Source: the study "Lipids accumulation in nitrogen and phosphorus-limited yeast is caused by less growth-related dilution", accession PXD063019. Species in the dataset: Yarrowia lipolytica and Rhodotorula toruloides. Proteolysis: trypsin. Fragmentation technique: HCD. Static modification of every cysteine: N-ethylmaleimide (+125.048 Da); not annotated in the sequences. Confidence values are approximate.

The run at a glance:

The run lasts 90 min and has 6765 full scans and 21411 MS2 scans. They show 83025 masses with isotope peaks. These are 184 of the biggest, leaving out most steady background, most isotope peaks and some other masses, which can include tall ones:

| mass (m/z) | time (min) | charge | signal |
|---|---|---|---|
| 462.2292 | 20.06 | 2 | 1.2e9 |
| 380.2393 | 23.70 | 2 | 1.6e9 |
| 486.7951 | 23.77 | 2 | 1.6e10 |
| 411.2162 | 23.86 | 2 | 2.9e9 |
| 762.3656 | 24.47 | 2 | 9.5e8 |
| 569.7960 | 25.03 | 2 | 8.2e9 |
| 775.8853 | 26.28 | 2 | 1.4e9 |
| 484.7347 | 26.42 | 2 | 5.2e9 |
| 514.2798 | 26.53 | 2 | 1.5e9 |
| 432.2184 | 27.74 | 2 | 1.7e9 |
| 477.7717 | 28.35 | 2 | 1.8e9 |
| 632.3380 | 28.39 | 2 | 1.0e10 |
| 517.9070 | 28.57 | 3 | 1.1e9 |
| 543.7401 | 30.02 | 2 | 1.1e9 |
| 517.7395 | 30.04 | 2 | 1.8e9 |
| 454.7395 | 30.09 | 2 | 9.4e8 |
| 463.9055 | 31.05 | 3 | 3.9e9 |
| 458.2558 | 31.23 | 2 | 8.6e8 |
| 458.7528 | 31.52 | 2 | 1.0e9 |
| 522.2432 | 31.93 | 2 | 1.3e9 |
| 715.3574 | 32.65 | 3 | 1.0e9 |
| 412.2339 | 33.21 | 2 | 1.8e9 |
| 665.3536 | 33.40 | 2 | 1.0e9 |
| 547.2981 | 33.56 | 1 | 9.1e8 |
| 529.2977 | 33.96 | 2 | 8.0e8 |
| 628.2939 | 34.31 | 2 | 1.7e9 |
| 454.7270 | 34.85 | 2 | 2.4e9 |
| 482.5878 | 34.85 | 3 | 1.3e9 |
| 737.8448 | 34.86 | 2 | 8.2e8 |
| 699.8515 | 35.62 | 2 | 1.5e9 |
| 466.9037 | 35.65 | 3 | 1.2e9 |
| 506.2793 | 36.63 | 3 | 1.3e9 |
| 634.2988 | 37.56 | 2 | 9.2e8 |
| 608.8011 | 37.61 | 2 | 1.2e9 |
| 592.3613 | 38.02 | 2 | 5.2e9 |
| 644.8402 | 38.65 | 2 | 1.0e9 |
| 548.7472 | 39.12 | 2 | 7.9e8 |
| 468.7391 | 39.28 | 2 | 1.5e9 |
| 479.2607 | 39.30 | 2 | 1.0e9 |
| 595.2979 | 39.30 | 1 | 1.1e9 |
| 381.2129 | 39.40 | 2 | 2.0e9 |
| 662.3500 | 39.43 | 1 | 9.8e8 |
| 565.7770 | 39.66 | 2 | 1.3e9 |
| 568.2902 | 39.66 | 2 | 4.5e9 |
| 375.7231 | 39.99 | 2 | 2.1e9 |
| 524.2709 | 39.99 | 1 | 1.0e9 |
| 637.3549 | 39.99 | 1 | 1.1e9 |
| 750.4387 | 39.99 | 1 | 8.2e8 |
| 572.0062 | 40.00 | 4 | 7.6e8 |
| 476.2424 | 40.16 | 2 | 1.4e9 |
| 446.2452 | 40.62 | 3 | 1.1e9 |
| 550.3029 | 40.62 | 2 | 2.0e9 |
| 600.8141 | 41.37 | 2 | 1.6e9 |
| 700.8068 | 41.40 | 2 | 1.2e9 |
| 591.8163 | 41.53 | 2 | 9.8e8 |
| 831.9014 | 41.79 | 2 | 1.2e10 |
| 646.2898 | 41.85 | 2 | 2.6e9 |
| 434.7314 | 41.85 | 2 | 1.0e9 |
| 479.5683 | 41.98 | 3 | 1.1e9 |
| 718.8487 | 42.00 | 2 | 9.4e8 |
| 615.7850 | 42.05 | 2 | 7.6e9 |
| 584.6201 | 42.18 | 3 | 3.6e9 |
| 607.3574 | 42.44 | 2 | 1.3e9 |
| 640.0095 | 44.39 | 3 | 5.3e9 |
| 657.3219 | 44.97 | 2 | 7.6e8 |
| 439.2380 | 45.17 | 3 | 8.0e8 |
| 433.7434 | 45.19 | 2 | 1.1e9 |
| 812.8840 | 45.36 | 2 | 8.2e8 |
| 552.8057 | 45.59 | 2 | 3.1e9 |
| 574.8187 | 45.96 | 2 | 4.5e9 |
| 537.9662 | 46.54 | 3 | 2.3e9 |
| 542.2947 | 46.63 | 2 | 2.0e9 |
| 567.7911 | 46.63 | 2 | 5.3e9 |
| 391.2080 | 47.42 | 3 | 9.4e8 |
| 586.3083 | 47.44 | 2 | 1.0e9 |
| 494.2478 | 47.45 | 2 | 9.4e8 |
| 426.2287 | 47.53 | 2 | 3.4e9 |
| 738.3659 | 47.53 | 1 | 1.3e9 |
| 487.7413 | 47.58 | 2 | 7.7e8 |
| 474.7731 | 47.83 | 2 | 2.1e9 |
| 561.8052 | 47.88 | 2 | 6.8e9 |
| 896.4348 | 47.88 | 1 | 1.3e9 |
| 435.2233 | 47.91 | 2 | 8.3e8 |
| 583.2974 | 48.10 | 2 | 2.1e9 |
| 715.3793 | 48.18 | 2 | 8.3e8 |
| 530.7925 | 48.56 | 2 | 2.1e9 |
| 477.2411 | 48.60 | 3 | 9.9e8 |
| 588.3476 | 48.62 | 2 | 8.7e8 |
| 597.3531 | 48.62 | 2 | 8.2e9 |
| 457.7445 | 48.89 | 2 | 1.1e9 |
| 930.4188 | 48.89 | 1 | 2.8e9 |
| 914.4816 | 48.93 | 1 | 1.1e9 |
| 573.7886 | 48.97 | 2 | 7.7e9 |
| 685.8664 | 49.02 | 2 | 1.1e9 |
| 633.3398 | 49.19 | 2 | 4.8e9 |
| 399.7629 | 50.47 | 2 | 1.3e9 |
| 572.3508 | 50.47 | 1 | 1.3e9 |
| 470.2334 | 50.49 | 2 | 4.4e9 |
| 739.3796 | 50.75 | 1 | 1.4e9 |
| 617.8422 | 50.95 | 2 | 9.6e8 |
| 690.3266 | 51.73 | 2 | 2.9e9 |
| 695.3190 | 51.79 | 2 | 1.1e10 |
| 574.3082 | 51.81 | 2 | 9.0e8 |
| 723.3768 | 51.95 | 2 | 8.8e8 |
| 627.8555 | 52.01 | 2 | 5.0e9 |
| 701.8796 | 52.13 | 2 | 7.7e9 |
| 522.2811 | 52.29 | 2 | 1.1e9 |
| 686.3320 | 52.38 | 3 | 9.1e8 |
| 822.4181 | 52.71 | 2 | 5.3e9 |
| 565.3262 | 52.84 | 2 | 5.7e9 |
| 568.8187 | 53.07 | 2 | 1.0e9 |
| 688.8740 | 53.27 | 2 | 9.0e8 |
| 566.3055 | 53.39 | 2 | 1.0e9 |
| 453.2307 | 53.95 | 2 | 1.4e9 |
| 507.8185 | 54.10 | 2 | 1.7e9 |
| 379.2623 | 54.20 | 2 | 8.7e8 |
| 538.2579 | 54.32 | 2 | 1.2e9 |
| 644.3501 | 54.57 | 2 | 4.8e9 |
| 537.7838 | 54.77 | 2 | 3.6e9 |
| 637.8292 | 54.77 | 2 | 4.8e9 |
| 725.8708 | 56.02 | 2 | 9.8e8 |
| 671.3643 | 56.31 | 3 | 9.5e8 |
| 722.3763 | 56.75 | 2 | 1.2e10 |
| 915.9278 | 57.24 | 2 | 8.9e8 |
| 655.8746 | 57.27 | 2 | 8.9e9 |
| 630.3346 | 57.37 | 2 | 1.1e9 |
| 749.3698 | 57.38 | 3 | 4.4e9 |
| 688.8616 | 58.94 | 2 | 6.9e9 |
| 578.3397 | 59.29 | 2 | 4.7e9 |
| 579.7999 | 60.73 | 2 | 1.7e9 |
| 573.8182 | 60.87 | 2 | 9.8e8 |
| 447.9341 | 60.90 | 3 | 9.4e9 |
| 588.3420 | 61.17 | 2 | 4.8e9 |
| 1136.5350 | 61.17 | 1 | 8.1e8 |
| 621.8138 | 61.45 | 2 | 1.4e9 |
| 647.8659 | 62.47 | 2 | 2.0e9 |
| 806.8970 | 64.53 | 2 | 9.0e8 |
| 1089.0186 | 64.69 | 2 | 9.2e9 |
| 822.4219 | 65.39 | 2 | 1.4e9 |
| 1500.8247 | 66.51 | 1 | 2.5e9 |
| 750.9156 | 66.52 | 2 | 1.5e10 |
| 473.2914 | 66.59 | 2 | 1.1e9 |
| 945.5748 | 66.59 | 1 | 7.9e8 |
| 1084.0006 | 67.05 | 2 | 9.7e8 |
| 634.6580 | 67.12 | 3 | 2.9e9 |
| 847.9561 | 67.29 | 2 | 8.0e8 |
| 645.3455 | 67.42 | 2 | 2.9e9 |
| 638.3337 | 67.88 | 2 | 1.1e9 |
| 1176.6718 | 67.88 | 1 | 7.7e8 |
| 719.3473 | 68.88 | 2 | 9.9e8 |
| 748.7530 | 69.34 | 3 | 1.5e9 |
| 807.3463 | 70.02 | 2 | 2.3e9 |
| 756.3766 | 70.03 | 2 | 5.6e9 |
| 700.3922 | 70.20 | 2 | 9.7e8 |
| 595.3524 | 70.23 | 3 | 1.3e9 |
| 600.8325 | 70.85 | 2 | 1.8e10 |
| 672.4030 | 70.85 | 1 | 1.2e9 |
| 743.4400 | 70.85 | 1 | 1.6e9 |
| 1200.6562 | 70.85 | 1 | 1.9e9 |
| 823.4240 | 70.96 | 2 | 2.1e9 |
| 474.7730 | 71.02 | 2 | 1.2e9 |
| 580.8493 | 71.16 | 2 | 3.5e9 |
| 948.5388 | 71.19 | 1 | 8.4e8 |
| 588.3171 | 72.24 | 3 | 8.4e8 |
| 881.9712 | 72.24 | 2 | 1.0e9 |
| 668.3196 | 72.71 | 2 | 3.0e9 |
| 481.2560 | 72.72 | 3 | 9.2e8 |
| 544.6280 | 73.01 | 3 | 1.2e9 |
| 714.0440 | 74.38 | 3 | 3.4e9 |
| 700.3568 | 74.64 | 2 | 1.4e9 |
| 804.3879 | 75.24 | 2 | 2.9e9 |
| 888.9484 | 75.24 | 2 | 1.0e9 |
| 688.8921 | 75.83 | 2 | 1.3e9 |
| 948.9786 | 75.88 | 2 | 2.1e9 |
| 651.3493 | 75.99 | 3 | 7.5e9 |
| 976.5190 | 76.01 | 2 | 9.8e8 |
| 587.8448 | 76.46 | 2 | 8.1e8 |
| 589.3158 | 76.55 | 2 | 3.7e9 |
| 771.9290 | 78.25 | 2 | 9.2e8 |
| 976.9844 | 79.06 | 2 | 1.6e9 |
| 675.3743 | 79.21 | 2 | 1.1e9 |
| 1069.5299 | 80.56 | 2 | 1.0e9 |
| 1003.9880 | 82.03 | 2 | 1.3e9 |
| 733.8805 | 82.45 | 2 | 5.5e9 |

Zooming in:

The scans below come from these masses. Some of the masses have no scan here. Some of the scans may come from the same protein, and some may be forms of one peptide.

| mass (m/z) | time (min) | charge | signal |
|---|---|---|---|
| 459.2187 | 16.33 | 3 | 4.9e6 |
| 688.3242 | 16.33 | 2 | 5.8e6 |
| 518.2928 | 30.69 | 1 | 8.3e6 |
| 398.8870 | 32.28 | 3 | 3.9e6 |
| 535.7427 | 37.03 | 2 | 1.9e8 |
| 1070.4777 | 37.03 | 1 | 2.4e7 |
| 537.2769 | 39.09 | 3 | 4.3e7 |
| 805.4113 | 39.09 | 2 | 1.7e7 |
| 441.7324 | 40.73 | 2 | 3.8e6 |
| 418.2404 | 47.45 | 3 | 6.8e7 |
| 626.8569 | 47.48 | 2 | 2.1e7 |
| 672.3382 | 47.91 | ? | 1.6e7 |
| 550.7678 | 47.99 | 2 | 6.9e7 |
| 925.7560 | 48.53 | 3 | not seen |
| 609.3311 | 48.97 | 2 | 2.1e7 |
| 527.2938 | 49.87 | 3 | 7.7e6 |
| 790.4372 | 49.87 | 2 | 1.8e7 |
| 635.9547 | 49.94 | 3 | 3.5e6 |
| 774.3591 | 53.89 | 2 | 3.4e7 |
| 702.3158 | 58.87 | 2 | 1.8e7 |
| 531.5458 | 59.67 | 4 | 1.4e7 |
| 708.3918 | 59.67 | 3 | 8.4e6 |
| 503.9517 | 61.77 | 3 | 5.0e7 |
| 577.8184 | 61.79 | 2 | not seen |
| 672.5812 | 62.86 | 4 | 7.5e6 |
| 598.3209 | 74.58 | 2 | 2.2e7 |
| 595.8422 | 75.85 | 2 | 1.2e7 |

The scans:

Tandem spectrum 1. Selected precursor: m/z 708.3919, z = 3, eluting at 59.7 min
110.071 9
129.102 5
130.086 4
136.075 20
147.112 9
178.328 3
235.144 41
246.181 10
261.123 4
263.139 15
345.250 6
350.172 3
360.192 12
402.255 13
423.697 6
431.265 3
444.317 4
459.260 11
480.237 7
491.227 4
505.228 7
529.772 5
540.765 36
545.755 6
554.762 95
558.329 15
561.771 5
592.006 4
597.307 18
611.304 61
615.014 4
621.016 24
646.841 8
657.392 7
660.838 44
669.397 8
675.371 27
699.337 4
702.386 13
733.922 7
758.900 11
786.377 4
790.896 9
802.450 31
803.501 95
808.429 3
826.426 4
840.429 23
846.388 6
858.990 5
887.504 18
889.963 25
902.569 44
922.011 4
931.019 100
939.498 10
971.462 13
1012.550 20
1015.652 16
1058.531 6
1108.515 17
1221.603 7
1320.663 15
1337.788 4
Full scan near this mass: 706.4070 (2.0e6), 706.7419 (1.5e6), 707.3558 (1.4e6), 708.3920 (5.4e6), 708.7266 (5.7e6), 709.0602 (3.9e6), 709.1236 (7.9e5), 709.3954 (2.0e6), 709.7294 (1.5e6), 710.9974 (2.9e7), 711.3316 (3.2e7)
Possible identities:
* VYSGLHEAGGHIVPYVVVVK - confident
Source protein: chitin synthase (AAT19DRAFT_8908, A0A2T0AIQ8)
Matched peaks: 147.11 y1, 246.18 y2, 345.25 y3, 444.32 y4, 803.50 y7, 402.26 y7^2, 902.57 y8, 1015.65 y9, 1337.79 y13, 669.40 y13^2, 733.92 y14^2, 802.45 y15^2, 858.99 y16^2, 887.50 y17^2, 592.01 y17^3, 931.02 y18^2, 621.02 y18^3, 1012.55 y19^2, 675.37 y19^3, 263.14 b2, 350.17 b3, 786.38 b7, 971.46 b10, 1108.52 b11, 554.76 b11^2, 1221.60 b12, 611.30 b12^2, 1320.66 b13, 660.84 b13^2, 790.90 b15^2, 840.43 b16^2, 889.96 b17^2, 939.50 b18^2, 129.10 y1-18, 130.09 y1-17, 922.01 y18-18^2, 545.76 b11-18^2, 235.14 a2, 702.39 prec-18^3, 261.12 internal-PY, 360.19 internal-VPY, 459.26 internal-VPYV, 558.33 internal-PYVVV, 657.39 internal-PYVVVV, 110.07 immonium H, 136.08 immonium Y

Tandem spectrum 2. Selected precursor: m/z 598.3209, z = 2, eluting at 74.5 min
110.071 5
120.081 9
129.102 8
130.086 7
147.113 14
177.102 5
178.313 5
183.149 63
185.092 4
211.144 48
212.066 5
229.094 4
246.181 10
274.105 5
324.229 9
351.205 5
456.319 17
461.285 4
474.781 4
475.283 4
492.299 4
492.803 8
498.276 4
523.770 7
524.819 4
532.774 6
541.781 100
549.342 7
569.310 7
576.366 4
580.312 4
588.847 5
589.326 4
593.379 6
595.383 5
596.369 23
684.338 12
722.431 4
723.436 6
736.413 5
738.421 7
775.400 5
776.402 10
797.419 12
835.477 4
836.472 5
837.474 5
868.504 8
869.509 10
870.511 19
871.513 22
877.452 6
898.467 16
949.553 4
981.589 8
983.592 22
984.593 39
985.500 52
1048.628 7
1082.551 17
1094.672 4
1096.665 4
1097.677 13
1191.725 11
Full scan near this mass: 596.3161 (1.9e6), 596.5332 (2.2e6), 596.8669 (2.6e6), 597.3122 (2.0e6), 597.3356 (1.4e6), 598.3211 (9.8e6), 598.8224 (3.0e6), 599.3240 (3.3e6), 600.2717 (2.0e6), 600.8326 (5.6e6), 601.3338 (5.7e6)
Possible identities:
* LPSTLDAFGFK - confident
Source protein: RHTO0S04e06832g1_1 (RHTO0S_04e06832g, A0A061APX9)
Matched peaks: 147.11 y1, 351.21 y3, 498.28 y4, 569.31 y5, 684.34 y6, 797.42 y7, 898.47 y8, 985.50 y9, 1082.55 y10, 541.78 y10^2, 211.14 b2, 129.10 y1-18, 130.09 y1-17, 532.77 y10-18^2, 183.15 a2, 185.09 internal-PS, 120.08 immonium F

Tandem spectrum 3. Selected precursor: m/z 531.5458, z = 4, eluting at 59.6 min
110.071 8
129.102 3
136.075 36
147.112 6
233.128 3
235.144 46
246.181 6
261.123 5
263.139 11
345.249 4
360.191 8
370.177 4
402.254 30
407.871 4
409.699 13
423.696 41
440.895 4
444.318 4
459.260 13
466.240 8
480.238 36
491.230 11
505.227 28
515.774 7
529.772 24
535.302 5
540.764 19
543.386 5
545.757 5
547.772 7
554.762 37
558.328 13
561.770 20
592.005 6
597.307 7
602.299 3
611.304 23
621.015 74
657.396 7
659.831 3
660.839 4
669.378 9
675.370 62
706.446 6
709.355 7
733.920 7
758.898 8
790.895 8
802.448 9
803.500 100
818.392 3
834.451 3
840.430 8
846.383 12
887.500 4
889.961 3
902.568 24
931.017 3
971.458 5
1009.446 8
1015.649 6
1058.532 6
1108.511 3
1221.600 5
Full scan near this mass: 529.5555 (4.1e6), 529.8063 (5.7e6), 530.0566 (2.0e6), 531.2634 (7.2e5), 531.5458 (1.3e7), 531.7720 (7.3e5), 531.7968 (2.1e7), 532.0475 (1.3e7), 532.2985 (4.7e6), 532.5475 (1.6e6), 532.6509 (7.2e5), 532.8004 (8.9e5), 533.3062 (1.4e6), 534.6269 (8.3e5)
The same neutral mass as scan 1, in a different charge state and at about the same time. Recurring here: that scan's y9, y14^2, y15^2, y17^2, y17^3, y18^2, y18^3 and y19^3.
Possible identities:
* VYSGLHEAGGHIVPYVVVVK - confident
Source protein: chitin synthase (AAT19DRAFT_8908, A0A2T0AIQ8)
Matched peaks: 147.11 y1, 246.18 y2, 345.25 y3, 444.32 y4, 543.39 y5, 706.45 y6, 803.50 y7, 402.25 y7^2, 902.57 y8, 1015.65 y9, 733.92 y14^2, 802.45 y15^2, 535.30 y15^3, 887.50 y17^2, 592.01 y17^3, 931.02 y18^2, 621.02 y18^3, 675.37 y19^3, 263.14 b2, 971.46 b10, 1108.51 b11, 554.76 b11^2, 370.18 b11^3, 1221.60 b12, 611.30 b12^2, 407.87 b12^3, 660.84 b13^2, 440.90 b13^3, 790.90 b15^2, 840.43 b16^2, 889.96 b17^2, 129.10 y1-18, 545.76 b11-18^2, 602.30 b12-18^2, 235.14 a2, 233.13 internal-PY-28, 261.12 internal-PY, 360.19 internal-VPY, 459.26 internal-VPYV, 558.33 internal-PYVVV, 657.40 internal-PYVVVV, 110.07 immonium H, 136.08 immonium Y

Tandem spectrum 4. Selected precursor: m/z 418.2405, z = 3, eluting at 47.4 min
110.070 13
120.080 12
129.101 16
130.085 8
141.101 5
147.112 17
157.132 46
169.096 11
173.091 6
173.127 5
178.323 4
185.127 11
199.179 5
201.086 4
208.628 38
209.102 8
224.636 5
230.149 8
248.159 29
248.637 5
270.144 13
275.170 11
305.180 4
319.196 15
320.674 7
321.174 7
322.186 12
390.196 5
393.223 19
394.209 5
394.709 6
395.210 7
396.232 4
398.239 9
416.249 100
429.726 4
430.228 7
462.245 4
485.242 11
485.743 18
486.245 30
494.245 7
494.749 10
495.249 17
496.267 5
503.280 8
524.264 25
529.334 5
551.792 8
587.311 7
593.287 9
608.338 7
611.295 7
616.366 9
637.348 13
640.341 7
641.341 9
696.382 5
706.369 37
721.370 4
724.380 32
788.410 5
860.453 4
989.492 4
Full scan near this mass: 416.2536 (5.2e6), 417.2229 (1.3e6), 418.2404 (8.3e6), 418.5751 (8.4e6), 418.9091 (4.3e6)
Possible identities:
* LAHAMLSIPATK - confident
Source protein: Chorismate synthase (FGENESH: predicted gene_5.249, A0A0K3CD71)
Matched peaks: 147.11 y1, 248.16 y2, 319.20 y3, 416.25 y4, 208.63 y4^2, 529.33 y5, 616.37 y6, 185.13 b2, 322.19 b3, 393.22 b4, 524.26 b5, 637.35 b6, 724.38 b7, 503.28 b10^2, 129.10 y1-18, 130.09 y1-17, 230.15 y2-18, 398.24 y4-18, 706.37 b7-18, 157.13 a2, 496.27 a5, 696.38 a7, 141.10 internal-PA-28, 169.10 internal-PA, 173.09 internal-AT, 209.10 internal-AH, 270.14 internal-PAT, 110.07 immonium H

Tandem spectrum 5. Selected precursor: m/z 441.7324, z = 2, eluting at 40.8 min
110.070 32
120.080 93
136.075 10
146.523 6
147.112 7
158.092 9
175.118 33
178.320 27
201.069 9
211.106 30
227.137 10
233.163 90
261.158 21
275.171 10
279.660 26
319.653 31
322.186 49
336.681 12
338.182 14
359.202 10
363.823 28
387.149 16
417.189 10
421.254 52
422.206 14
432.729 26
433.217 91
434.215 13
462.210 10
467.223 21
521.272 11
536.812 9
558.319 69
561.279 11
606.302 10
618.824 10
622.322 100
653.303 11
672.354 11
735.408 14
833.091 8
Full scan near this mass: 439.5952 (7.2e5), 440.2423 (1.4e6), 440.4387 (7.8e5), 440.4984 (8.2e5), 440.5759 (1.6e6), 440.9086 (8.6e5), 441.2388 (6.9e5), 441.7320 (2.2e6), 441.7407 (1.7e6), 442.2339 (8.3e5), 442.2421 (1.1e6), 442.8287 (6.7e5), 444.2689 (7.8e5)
Possible identities:
* LN(-nh3)NHVFR - likely
Source protein: BY PROTMAP: gi|342320658|gb|EGU12597.1| Ribosomal processing [Rhodotorula glutinis ATCC 204091] (FGENESH: predicted gene_1.172, A0A0K3CB04), if the peptide is right
Matched peaks: 175.12 y1, 322.19 y2, 421.25 y3, 558.32 y4, 279.66 y4^2, 672.35 y5, 336.68 y5^2, 211.11 b2, 462.21 b4, 561.28 b5, 158.09 y1-17, 434.22 a4, 432.73 prec-18^2, 433.22 prec-17^2, 110.07 immonium H, 120.08 immonium F

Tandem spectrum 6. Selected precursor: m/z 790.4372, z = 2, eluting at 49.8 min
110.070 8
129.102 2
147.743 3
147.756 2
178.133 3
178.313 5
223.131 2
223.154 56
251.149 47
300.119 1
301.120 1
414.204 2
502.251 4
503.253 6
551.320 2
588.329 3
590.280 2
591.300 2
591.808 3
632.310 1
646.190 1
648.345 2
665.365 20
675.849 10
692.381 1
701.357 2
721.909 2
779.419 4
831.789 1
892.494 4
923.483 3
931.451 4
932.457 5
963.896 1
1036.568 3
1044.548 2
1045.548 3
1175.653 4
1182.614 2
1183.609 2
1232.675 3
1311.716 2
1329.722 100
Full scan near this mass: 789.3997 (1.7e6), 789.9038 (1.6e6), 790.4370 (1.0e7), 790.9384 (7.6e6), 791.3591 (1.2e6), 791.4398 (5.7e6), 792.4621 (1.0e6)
Possible identities:
* HIPGPSVISTTTIEK - confident
Source protein: chitin synthase (AAT19DRAFT_8908, A0A2T0AIQ8)
Matched peaks: 692.38 y6, 779.42 y7, 892.49 y8, 1175.65 y11, 588.33 y11^2, 1232.68 y12, 1329.72 y13, 665.37 y13^2, 721.91 y14^2, 251.15 b2, 129.10 y1-18, 1311.72 y13-18, 223.15 a2, 551.32 internal-PGPSVI, 110.07 immonium H

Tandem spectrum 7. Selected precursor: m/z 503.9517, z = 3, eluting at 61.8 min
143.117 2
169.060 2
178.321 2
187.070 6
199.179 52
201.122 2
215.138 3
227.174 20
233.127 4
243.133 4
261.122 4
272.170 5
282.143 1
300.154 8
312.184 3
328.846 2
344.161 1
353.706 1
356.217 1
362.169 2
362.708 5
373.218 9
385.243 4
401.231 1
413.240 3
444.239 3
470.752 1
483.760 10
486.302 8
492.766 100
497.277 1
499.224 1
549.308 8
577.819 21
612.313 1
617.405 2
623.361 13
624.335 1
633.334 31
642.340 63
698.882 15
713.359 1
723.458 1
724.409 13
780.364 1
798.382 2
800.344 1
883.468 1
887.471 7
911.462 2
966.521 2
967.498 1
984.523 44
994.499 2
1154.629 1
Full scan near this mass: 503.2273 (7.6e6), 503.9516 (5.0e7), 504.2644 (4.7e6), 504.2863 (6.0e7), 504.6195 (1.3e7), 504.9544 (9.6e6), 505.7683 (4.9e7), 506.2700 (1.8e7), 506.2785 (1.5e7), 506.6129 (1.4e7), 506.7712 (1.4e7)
Possible identities:
* LLEGLPYTHITPR - confident
Source protein: chitin synthase (AAT19DRAFT_8908, A0A2T0AIQ8)
Matched peaks: 272.17 y2, 373.22 y3, 486.30 y4, 623.36 y5, 312.18 y5^2, 724.41 y6, 362.71 y6^2, 444.24 y7^2, 984.52 y8, 492.77 y8^2, 549.31 y9^2, 1154.63 y10, 577.82 y10^2, 642.34 y11^2, 698.88 y12^2, 227.17 b2, 356.22 b3, 413.24 b4, 353.71 y6-18^2, 966.52 y8-18, 967.50 y8-17, 483.76 y8-18^2, 633.33 y11-18^2, 199.18 a2, 385.24 a4, 169.06 internal-EG-18, 187.07 internal-EG, 215.14 internal-IT, 233.13 internal-PY-28, 243.13 internal-LE, 261.12 internal-PY, 282.14 internal-LEG-18, 300.15 internal-LEG, 344.16 internal-PYT-18, 362.17 internal-PYT, 612.31 internal-PYTHI, 713.36 internal-PYTHIT

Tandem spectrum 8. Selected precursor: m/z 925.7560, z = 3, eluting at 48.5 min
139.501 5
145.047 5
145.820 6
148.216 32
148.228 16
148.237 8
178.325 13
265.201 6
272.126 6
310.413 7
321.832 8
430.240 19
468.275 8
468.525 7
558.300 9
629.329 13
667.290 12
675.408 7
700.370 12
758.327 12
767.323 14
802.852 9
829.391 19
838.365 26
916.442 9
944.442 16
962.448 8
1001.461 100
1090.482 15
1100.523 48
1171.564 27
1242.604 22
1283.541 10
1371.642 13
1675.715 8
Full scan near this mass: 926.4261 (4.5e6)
Possible identities:
* GRNPFSDSTGAGGEAEAAVGDEAAQGPTR - probable
Source protein: chitin synthase (AAT19DRAFT_8908, A0A2T0AIQ8)
Matched peaks: 430.24 y4, 558.30 y5, 629.33 y6, 700.37 y7, 944.44 y9, 1001.46 y10, 1100.52 y11, 1171.56 y12, 1242.60 y13, 1371.64 y14, 962.45 b9, 1090.48 b11, 667.29 b14^2, 767.32 b16^2, 802.85 b17^2, 1675.72 b18, 838.37 b18^2, 758.33 b16-18^2

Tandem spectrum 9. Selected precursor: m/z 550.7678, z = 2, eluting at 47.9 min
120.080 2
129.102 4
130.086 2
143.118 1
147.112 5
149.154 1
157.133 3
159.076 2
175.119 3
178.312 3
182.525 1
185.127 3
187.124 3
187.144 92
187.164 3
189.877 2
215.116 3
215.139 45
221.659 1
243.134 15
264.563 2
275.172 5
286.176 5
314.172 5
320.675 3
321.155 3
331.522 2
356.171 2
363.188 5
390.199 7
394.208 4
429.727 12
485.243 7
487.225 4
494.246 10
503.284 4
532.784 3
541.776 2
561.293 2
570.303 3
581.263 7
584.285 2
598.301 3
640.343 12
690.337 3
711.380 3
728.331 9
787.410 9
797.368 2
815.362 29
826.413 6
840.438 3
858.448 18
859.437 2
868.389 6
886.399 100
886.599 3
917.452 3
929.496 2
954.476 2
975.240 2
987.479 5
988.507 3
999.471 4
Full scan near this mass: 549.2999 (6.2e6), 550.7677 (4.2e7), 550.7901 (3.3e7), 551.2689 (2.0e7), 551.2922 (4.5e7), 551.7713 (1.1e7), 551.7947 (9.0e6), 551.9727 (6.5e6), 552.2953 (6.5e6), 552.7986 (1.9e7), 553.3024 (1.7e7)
Possible identities:
* TLASFSMTDK - confident
Source protein: D-arabinitol 2-dehydrogenase (AAT19DRAFT_9990, A0A2T0A1L0)
Matched peaks: 147.11 y1, 363.19 y3, 581.26 y5, 728.33 y6, 815.36 y7, 886.40 y8, 999.47 y9, 215.14 b2, 286.18 b3, 129.10 y1-18, 130.09 y1-17, 868.39 y8-18, 187.14 a2, 157.13 internal-LA-28, 159.08 internal-AS, 185.13 internal-LA, 120.08 immonium F

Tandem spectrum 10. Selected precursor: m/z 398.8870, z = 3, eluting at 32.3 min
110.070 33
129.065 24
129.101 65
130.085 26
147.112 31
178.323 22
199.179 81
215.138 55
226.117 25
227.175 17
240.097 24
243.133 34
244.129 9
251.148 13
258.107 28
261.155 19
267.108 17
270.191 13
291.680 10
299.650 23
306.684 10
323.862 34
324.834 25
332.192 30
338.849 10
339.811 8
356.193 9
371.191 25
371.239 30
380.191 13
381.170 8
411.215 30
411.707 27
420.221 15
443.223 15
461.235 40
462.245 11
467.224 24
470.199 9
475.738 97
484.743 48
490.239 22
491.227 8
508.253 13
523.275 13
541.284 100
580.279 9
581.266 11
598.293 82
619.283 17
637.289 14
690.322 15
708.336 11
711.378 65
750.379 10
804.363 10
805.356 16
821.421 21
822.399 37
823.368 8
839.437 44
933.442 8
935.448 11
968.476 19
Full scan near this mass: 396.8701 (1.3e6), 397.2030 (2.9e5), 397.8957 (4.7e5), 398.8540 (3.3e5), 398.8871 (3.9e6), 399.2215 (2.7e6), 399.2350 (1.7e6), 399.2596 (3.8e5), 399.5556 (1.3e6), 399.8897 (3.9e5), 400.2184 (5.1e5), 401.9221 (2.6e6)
Possible identities:
* ILEQLHEANK - confident
Source protein: chitin synthase (AAT19DRAFT_8908, A0A2T0AIQ8)
Matched peaks: 147.11 y1, 261.16 y2, 332.19 y3, 461.24 y4, 598.29 y5, 299.65 y5^2, 711.38 y6, 356.19 y6^2, 839.44 y7, 420.22 y7^2, 968.48 y8, 484.74 y8^2, 541.28 y9^2, 227.18 b2, 129.10 y1-18, 130.09 y1-17, 244.13 y2-17, 443.22 y4-18, 580.28 y5-18, 581.27 y5-17, 821.42 y7-18, 411.22 y7-18^2, 411.71 y7-17^2, 475.74 y8-18^2, 199.18 a2, 215.14 internal-LE-28, 240.10 internal-EQ-18, 243.13 internal-LE, 251.15 internal-LH, 258.11 internal-EQ, 267.11 internal-HE, 371.19 internal-LEQ, 380.19 internal-LHE, 508.25 internal-EQLH, 110.07 immonium H

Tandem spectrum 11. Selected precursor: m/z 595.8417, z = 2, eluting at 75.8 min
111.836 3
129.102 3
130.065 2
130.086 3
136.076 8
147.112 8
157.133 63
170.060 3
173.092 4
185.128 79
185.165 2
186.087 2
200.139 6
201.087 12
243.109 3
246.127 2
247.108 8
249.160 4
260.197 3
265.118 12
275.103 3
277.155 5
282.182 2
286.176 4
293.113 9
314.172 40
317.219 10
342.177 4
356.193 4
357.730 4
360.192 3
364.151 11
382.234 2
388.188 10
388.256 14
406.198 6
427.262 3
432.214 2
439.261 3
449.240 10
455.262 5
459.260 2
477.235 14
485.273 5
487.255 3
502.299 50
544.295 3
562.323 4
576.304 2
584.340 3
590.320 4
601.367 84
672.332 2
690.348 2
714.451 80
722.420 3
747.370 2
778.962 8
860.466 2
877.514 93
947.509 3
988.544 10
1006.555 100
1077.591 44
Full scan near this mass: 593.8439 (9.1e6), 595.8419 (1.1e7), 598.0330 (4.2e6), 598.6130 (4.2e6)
Possible identities: no reliable match

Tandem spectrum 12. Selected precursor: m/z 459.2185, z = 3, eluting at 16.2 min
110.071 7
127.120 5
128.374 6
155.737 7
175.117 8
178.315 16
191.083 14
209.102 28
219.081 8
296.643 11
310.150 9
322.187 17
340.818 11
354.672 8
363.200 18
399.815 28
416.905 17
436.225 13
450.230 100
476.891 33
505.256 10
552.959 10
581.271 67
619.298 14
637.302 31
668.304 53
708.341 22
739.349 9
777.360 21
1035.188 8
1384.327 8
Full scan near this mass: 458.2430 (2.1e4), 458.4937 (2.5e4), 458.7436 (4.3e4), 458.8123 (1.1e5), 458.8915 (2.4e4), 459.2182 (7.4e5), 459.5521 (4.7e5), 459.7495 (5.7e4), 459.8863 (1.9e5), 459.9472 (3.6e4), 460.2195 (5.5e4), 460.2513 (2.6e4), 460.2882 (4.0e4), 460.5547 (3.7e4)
Possible identities:
* AHLNSNASMSSTR - confident
Source protein: 50S ribosomal protein L35 (AAT19DRAFT_10950, A0A2S9ZYI5)
Matched peaks: 175.12 y1, 363.20 y3, 450.23 y4, 581.27 y5, 668.30 y6, 739.35 y7, 209.10 b2, 322.19 b3, 436.23 b4, 637.30 b6, 708.34 b7, 354.67 b7^2, 505.26 b5-18, 619.30 b6-18, 310.15 b6-18^2, 777.36 b8-18, 191.08 internal-SM-28, 219.08 internal-SM, 110.07 immonium H

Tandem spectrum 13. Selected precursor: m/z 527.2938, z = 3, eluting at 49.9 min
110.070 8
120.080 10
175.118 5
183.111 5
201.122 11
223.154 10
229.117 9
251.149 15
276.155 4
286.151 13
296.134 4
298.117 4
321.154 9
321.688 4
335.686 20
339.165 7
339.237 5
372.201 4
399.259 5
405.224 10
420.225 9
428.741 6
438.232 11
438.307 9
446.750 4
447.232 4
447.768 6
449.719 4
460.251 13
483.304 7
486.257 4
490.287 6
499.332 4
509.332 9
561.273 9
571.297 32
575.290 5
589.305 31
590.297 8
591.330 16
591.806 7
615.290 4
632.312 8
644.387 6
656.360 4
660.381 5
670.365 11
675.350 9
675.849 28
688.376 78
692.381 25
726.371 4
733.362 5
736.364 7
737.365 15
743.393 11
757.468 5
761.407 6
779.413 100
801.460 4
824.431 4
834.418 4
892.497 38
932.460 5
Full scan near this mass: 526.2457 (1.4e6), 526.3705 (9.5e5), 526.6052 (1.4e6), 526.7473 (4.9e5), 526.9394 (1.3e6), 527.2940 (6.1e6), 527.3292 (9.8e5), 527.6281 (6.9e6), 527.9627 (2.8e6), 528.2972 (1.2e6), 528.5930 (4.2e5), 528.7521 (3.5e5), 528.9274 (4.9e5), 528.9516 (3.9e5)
Same neutral mass as scan 6, at another charge and at about the same time. Recurring here: that scan's b2, y6, y7 and y8.
Possible identities:
* HIPGPSVISTTTIEK - confident
Source protein: chitin synthase (AAT19DRAFT_8908, A0A2T0AIQ8)
Matched peaks: 276.16 y2, 490.29 y4, 591.33 y5, 692.38 y6, 779.41 y7, 892.50 y8, 446.75 y8^2, 251.15 b2, 405.22 b4, 589.31 b6, 688.38 b7, 801.46 b8, 675.35 y6-17, 761.41 y7-18, 656.36 y13-18^2, 571.30 b6-18, 286.15 b6-18^2, 670.37 b7-18, 335.69 b7-18^2, 223.15 a2, 660.38 a7, 183.11 internal-IS-18, 201.12 internal-IS, 339.17 internal-PGPS, 438.23 internal-PGPSV, 110.07 immonium H

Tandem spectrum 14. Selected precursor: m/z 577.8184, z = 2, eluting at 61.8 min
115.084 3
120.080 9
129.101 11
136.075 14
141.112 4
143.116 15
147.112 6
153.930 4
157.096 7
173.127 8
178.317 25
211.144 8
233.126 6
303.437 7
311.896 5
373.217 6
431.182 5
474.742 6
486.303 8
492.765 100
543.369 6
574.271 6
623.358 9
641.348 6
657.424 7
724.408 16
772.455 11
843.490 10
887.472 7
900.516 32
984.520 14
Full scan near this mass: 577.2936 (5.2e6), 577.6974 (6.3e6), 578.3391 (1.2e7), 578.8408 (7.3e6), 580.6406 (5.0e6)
Relative to scan 7, the neutral mass is about 355.21 Da lighter. Shared peaks include scan 7's y3, y4, y5, y6, y8 and y8^2.
Possible identities:
* GLPYTHITPR - confident
Source protein: chitin synthase (AAT19DRAFT_8908, A0A2T0AIQ8)
Matched peaks: 373.22 y3, 486.30 y4, 623.36 y5, 724.41 y6, 887.47 y7, 984.52 y8, 492.77 y8^2, 143.12 a2, 211.14 internal-LP, 136.08 immonium Y

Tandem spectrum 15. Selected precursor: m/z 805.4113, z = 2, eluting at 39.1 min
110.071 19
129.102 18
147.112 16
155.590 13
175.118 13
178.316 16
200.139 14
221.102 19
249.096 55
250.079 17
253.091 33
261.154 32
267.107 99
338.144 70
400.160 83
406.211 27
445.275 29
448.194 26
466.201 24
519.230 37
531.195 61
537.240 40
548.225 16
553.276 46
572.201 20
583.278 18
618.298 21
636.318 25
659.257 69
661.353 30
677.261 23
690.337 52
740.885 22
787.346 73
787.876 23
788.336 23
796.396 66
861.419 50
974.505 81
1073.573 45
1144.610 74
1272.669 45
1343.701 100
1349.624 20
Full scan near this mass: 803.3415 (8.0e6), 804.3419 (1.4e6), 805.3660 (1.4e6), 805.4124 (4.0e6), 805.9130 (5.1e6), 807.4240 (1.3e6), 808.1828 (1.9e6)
Possible identities:
* EHAQAVLAESEALNK - confident
Source protein: BY PROTMAP: gi|342320658|gb|EGU12597.1| Ribosomal processing [Rhodotorula glutinis ATCC 204091] (FGENESH: predicted gene_1.172, A0A0K3CB04)
Matched peaks: 147.11 y1, 261.15 y2, 445.28 y4, 661.35 y6, 861.42 y8, 974.51 y9, 1073.57 y10, 1144.61 y11, 1272.67 y12, 1343.70 y13, 740.89 y14^2, 267.11 b2, 338.14 b3, 466.20 b4, 537.24 b5, 583.28 b11^2, 129.10 y1-18, 249.10 b2-18, 448.19 b4-18, 519.23 b5-18, 618.30 b6-18, 796.40 prec-18^2, 110.07 immonium H

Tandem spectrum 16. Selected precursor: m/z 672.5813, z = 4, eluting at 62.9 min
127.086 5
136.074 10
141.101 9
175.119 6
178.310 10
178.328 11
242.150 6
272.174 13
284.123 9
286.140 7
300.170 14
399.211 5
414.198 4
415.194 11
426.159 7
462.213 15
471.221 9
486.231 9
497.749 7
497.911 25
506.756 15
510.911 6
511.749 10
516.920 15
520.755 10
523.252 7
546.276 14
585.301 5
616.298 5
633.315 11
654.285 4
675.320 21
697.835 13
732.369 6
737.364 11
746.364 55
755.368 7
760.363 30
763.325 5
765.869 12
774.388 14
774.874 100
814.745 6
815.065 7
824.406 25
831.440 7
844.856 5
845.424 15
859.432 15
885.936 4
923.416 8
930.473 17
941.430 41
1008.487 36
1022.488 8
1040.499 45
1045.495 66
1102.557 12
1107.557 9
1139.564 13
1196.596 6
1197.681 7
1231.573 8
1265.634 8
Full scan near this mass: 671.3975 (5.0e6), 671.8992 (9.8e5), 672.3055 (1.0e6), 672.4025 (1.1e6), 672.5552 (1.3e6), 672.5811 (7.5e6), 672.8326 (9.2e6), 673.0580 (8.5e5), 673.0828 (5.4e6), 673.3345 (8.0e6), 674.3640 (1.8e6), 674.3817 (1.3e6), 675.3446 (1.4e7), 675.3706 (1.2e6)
Possible identities: unknown

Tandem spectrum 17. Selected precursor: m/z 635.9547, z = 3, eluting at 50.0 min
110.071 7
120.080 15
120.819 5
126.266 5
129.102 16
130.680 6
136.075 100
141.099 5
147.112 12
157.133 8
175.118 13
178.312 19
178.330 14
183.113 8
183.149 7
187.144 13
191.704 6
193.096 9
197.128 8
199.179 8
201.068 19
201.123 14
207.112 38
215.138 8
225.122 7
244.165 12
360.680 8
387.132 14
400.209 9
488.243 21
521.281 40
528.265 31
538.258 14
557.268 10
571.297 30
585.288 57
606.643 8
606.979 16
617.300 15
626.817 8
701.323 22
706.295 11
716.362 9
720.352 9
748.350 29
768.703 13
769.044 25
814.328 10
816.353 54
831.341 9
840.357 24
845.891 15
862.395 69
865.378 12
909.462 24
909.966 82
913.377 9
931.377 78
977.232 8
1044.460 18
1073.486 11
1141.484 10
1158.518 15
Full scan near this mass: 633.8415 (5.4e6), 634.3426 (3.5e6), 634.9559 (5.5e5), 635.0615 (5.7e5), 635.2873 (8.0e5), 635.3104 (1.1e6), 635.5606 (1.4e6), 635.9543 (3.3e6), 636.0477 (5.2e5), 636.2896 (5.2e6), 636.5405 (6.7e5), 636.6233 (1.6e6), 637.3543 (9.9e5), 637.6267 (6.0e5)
Possible identities:
* RGWQGYNLDDYNNYK - confident
Source protein: RHTO0S27e01574g1_1 (RHTO0S_27e01574g, A0A061BHT4)
Matched peaks: 147.11 y1, 538.26 y4, 701.32 y5, 816.35 y6, 931.38 y7, 1044.46 y8, 1158.52 y9, 400.21 b3, 528.27 b4, 585.29 b5, 748.35 b6, 862.40 b7, 488.24 b8^2, 129.10 y1-18, 913.38 y7-18, 1141.48 y9-17, 1073.49 b9-17, 720.35 a6, 136.08 immonium Y

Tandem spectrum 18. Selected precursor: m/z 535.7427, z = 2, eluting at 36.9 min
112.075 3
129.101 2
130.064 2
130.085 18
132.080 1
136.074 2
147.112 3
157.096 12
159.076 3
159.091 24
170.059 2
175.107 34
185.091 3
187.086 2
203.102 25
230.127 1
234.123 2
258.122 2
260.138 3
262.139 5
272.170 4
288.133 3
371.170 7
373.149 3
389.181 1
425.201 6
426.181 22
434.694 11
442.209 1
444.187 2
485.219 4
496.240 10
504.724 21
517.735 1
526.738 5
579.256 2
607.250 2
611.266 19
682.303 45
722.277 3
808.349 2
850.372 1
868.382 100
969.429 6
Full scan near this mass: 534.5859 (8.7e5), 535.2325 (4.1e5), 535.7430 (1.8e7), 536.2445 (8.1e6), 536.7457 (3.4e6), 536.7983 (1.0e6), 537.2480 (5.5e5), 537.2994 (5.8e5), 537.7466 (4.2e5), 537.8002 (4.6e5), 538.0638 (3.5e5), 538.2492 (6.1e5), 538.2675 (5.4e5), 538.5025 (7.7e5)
Possible identities:
* TTWADAYDK - confident
Source protein: RHTO0S27e01574g1_1 (RHTO0S_27e01574g, A0A061BHT4)
Matched peaks: 147.11 y1, 262.14 y2, 425.20 y3, 496.24 y4, 611.27 y5, 682.30 y6, 868.38 y7, 434.69 y7^2, 969.43 y8, 485.22 y8^2, 203.10 b2, 389.18 b3, 129.10 y1-18, 130.09 y1-17, 850.37 y7-18, 426.18 y7-17^2, 185.09 b2-18, 371.17 b3-18, 442.21 b4-18, 175.11 a2, 526.74 prec-18^2, 230.13 internal-WA-28, 258.12 internal-WA, 260.14 internal-TW-28, 288.13 internal-TW, 373.15 internal-WAD, 444.19 internal-WADA, 136.07 immonium Y, 159.09 immonium W

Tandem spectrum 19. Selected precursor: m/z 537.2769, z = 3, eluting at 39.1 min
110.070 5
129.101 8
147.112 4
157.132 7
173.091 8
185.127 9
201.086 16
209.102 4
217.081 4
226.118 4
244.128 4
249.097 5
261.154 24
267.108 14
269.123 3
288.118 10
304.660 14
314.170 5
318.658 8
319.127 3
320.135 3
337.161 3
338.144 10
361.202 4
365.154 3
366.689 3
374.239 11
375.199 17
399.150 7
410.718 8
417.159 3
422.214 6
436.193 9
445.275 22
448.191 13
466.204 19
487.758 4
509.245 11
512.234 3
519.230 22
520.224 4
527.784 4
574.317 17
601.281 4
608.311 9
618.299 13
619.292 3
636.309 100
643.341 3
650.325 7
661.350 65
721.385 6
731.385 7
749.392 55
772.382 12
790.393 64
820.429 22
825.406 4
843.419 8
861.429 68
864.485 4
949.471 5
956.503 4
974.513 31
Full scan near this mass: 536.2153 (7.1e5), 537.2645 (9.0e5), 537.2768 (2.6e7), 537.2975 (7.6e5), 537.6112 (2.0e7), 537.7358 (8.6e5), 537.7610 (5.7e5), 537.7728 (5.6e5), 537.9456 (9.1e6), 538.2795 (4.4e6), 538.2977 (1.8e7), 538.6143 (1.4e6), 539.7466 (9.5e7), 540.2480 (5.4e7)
The same neutral mass as scan 15, in a different charge state and at about the same time. The peaks in common include that scan's b3, b4, y1, y2, y4, y6, y8 and y9.
Possible identities:
* EHAQAVLAESEALNK - confident
Source protein: BY PROTMAP: gi|342320658|gb|EGU12597.1| Ribosomal processing [Rhodotorula glutinis ATCC 204091] (FGENESH: predicted gene_1.172, A0A0K3CB04)
Matched peaks: 147.11 y1, 261.15 y2, 374.24 y3, 445.28 y4, 574.32 y5, 661.35 y6, 790.39 y7, 861.43 y8, 974.51 y9, 487.76 y9^2, 267.11 b2, 338.14 b3, 466.20 b4, 269.12 b5^2, 636.31 b6, 318.66 b6^2, 749.39 b7, 375.20 b7^2, 820.43 b8, 410.72 b8^2, 949.47 b9, 129.10 y1-18, 244.13 y2-17, 643.34 y6-18, 772.38 y7-18, 843.42 y8-18, 422.21 y8-18^2, 956.50 y9-18, 249.10 b2-18, 320.14 b3-18, 448.19 b4-18, 519.23 b5-18, 618.30 b6-18, 731.39 b7-18, 366.69 b7-17^2, 608.31 a6, 157.13 internal-LA-28, 173.09 internal-AE-28, 185.13 internal-LA, 201.09 internal-AE, 209.10 internal-HA, 217.08 internal-ES, 288.12 internal-AES, 314.17 internal-LAE, 337.16 internal-HAQ, 417.16 internal-AESE, 110.07 immonium H

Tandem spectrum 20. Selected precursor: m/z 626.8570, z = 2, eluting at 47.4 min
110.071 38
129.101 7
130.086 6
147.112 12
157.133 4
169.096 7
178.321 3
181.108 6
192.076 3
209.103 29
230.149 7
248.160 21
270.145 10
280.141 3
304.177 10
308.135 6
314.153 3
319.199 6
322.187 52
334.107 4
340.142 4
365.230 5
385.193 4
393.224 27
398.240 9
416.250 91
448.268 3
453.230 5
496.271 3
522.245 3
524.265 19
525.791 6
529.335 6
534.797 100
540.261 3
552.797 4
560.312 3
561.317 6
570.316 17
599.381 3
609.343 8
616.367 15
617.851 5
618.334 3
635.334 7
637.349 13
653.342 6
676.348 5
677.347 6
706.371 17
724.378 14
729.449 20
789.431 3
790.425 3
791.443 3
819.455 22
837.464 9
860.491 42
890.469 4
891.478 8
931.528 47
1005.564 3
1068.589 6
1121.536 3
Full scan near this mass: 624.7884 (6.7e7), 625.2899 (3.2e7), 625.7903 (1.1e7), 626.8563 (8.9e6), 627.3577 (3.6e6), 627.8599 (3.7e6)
The same neutral mass as scan 4, at another charge and at about the same time. Shared peaks include that scan's b6, b7, y1, y2, y3, y4, y5 and y6.
Possible identities:
* LAHAMLSIPATK - confident
Source protein: Chorismate synthase (FGENESH: predicted gene_5.249, A0A0K3CD71)
Matched peaks: 147.11 y1, 248.16 y2, 319.20 y3, 416.25 y4, 529.34 y5, 616.37 y6, 729.45 y7, 365.23 y7^2, 860.49 y8, 931.53 y9, 1068.59 y10, 534.80 y10^2, 570.32 y11^2, 322.19 b3, 393.22 b4, 524.27 b5, 637.35 b6, 724.38 b7, 837.46 b8, 1005.56 b10, 129.10 y1-18, 130.09 y1-17, 230.15 y2-18, 398.24 y4-18, 525.79 y10-18^2, 304.18 b3-18, 706.37 b7-18, 819.46 b8-18, 157.13 a2, 496.27 a5, 617.85 prec-18^2, 169.10 internal-PA, 181.11 internal-AH-28, 209.10 internal-AH, 270.15 internal-PAT, 280.14 internal-AHA, 340.14 internal-HAM, 453.23 internal-HAML, 110.07 immonium H

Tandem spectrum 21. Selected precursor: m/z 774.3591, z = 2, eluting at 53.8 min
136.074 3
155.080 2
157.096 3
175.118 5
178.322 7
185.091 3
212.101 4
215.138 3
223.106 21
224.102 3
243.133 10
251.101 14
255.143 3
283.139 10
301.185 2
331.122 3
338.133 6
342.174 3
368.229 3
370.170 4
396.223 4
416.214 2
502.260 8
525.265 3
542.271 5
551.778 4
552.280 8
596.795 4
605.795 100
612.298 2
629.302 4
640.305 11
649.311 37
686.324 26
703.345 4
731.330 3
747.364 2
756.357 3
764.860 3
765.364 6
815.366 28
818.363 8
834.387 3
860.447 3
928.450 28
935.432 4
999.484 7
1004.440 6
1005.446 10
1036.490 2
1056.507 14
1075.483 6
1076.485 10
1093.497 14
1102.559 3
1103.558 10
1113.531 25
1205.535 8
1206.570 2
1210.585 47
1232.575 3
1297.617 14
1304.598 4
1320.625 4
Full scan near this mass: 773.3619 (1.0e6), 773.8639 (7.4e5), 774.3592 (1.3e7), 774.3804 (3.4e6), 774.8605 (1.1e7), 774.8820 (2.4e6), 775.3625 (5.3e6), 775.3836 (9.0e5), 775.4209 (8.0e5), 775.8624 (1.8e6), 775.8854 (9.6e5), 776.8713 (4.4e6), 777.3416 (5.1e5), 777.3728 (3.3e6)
Possible identities:
* SYSPGGALEGSGFYR - confident
Source protein: RHTO0S17e02454g1_1 (RHTO0S_17e02454g, A0A061BG88)
Matched peaks: 175.12 y1, 542.27 y4, 629.30 y5, 686.32 y6, 815.37 y7, 928.45 y8, 999.48 y9, 1056.51 y10, 1113.53 y11, 1210.59 y12, 605.80 y12^2, 1297.62 y13, 649.31 y13^2, 251.10 b2, 338.13 b3, 596.80 y12-18^2, 640.31 y13-18^2, 223.11 a2, 155.08 internal-PG, 157.10 internal-SP-28, 185.09 internal-SP, 212.10 internal-PGG, 215.14 internal-LE-28, 243.13 internal-LE, 283.14 internal-PGGA, 331.12 internal-EGSG, 396.22 internal-PGGAL, 525.27 internal-PGGALE, 136.07 immonium Y

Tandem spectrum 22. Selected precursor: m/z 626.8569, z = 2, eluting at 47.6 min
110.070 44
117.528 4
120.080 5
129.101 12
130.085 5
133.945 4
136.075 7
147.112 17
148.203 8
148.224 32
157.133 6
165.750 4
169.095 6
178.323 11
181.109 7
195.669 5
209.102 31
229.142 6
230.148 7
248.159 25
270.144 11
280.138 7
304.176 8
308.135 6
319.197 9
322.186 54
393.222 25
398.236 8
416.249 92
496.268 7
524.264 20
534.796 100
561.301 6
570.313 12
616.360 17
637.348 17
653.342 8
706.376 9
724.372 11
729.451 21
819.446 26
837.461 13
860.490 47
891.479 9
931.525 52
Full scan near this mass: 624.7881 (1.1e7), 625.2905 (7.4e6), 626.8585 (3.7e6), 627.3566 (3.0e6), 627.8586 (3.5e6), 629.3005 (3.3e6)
The same precursor as scan 20 and at about the same time. Shared peaks include scan 20's y3, y4, y6, y7, y8, y9, y10^2 and y11^2.
Possible identities:
* LAHAMLSIPATK - confident
Source protein: Chorismate synthase (FGENESH: predicted gene_5.249, A0A0K3CD71)
Matched peaks: 147.11 y1, 248.16 y2, 319.20 y3, 416.25 y4, 616.36 y6, 729.45 y7, 860.49 y8, 931.53 y9, 534.80 y10^2, 570.31 y11^2, 322.19 b3, 393.22 b4, 524.26 b5, 637.35 b6, 724.37 b7, 837.46 b8, 129.10 y1-18, 130.09 y1-17, 230.15 y2-18, 398.24 y4-18, 304.18 b3-18, 819.45 b8-18, 157.13 a2, 496.27 a5, 169.10 internal-PA, 181.11 internal-AH-28, 209.10 internal-AH, 270.14 internal-PAT, 280.14 internal-AHA, 110.07 immonium H

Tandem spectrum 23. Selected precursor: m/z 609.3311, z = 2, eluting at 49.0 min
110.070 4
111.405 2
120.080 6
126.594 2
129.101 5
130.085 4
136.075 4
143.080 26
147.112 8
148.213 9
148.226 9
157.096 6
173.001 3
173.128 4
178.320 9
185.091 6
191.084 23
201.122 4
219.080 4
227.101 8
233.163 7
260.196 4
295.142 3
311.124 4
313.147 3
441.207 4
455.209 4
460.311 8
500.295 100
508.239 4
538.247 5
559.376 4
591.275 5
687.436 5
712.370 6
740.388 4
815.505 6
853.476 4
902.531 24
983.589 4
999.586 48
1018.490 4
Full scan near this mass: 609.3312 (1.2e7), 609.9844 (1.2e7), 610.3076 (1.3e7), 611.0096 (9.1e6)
Possible identities:
* SMPSQQVSLLK - confident
Source protein: PAN2-PAN3 deadenylation complex catalytic subunit PAN2 (FGENESH: predicted gene_1.187, A0A0K3CB17)
Matched peaks: 147.11 y1, 260.20 y2, 460.31 y4, 559.38 y5, 687.44 y6, 815.51 y7, 902.53 y8, 999.59 y9, 500.30 y9^2, 219.08 b2, 129.10 y1-18, 130.09 y1-17, 191.08 a2, 157.10 internal-PS-28, 173.13 internal-SL-28, 185.09 internal-PS, 201.12 internal-SL, 441.21 internal-PSQQ

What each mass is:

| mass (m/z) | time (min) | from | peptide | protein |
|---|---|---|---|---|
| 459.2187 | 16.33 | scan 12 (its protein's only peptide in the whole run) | AHLNSNASMSSTR | 50S ribosomal protein L35 (A0A2S9ZYI5) (rests on one peptide) |
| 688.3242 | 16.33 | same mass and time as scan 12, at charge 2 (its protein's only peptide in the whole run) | AHLNSNASMSSTR | 50S ribosomal protein L35 (A0A2S9ZYI5) (rests on one peptide) |
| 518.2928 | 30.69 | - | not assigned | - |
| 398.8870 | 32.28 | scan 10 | ILEQLHEANK | chitin synthase (A0A2T0AIQ8) |
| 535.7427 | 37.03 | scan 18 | TTWADAYDK | RHTO0S27e01574g1_1 (A0A061BHT4) |
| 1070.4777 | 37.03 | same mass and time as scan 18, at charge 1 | TTWADAYDK | RHTO0S27e01574g1_1 (A0A061BHT4) |
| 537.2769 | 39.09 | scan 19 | EHAQAVLAESEALNK | BY PROTMAP: gi|342320658|gb|EGU12597.1| Ribosomal processing [Rhodotorula glutinis ATCC 204091] (A0A0K3CB04) |
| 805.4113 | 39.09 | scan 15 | EHAQAVLAESEALNK | BY PROTMAP: gi|342320658|gb|EGU12597.1| Ribosomal processing [Rhodotorula glutinis ATCC 204091] (A0A0K3CB04) |
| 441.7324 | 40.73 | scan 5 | LN(-nh3)NHVFR (uncertain) | BY PROTMAP: gi|342320658|gb|EGU12597.1| Ribosomal processing [Rhodotorula glutinis ATCC 204091] (A0A0K3CB04), if the peptide is right |
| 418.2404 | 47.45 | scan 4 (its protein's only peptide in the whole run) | LAHAMLSIPATK | Chorismate synthase (A0A0K3CD71) (rests on one peptide) |
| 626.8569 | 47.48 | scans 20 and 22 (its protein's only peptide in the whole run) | LAHAMLSIPATK | Chorismate synthase (A0A0K3CD71) (rests on one peptide) |
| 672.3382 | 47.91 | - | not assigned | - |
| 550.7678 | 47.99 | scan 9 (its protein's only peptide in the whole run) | TLASFSMTDK | D-arabinitol 2-dehydrogenase (A0A2T0A1L0) (rests on one peptide) |
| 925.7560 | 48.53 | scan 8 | GRNPFSDSTGAGGEAEAAVGDEAAQGPTR | chitin synthase (A0A2T0AIQ8) |
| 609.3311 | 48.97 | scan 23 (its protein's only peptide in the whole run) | SMPSQQVSLLK | PAN2-PAN3 deadenylation complex catalytic subunit PAN2 (A0A0K3CB17) (rests on one peptide) |
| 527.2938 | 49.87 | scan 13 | HIPGPSVISTTTIEK | chitin synthase (A0A2T0AIQ8) |
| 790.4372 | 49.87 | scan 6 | HIPGPSVISTTTIEK | chitin synthase (A0A2T0AIQ8) |
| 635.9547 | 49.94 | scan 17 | RGWQGYNLDDYNNYK | RHTO0S27e01574g1_1 (A0A061BHT4) |
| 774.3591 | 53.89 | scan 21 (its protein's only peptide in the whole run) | SYSPGGALEGSGFYR | RHTO0S17e02454g1_1 (A0A061BG88) (rests on one peptide) |
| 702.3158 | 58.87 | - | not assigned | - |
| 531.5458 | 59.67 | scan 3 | VYSGLHEAGGHIVPYVVVVK | chitin synthase (A0A2T0AIQ8) |
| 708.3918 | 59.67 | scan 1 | VYSGLHEAGGHIVPYVVVVK | chitin synthase (A0A2T0AIQ8) |
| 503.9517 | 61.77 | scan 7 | LLEGLPYTHITPR | chitin synthase (A0A2T0AIQ8) |
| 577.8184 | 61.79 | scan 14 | GLPYTHITPR | chitin synthase (A0A2T0AIQ8) |
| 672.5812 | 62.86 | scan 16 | not assigned | - |
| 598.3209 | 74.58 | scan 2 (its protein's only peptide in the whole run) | LPSTLDAFGFK | RHTO0S04e06832g1_1 (A0A061APX9) (rests on one peptide) |
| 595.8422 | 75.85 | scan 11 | not assigned | - |

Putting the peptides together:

- Scans 1, 3, 6, 7, 8, 10, 13 and 14: 6 peptides of chitin synthase (AAT19DRAFT_8908, A0A2T0AIQ8). These scans cover residues 48-60, 437-446, 631-659, 1040-1054 and 1368-1387 of its 1976 residues.
- Scans 17 and 18: 2 peptides of RHTO0S27e01574g1_1 (RHTO0S_27e01574g, A0A061BHT4). These scans cover residues 320-328 and 438-452 of its 522 residues.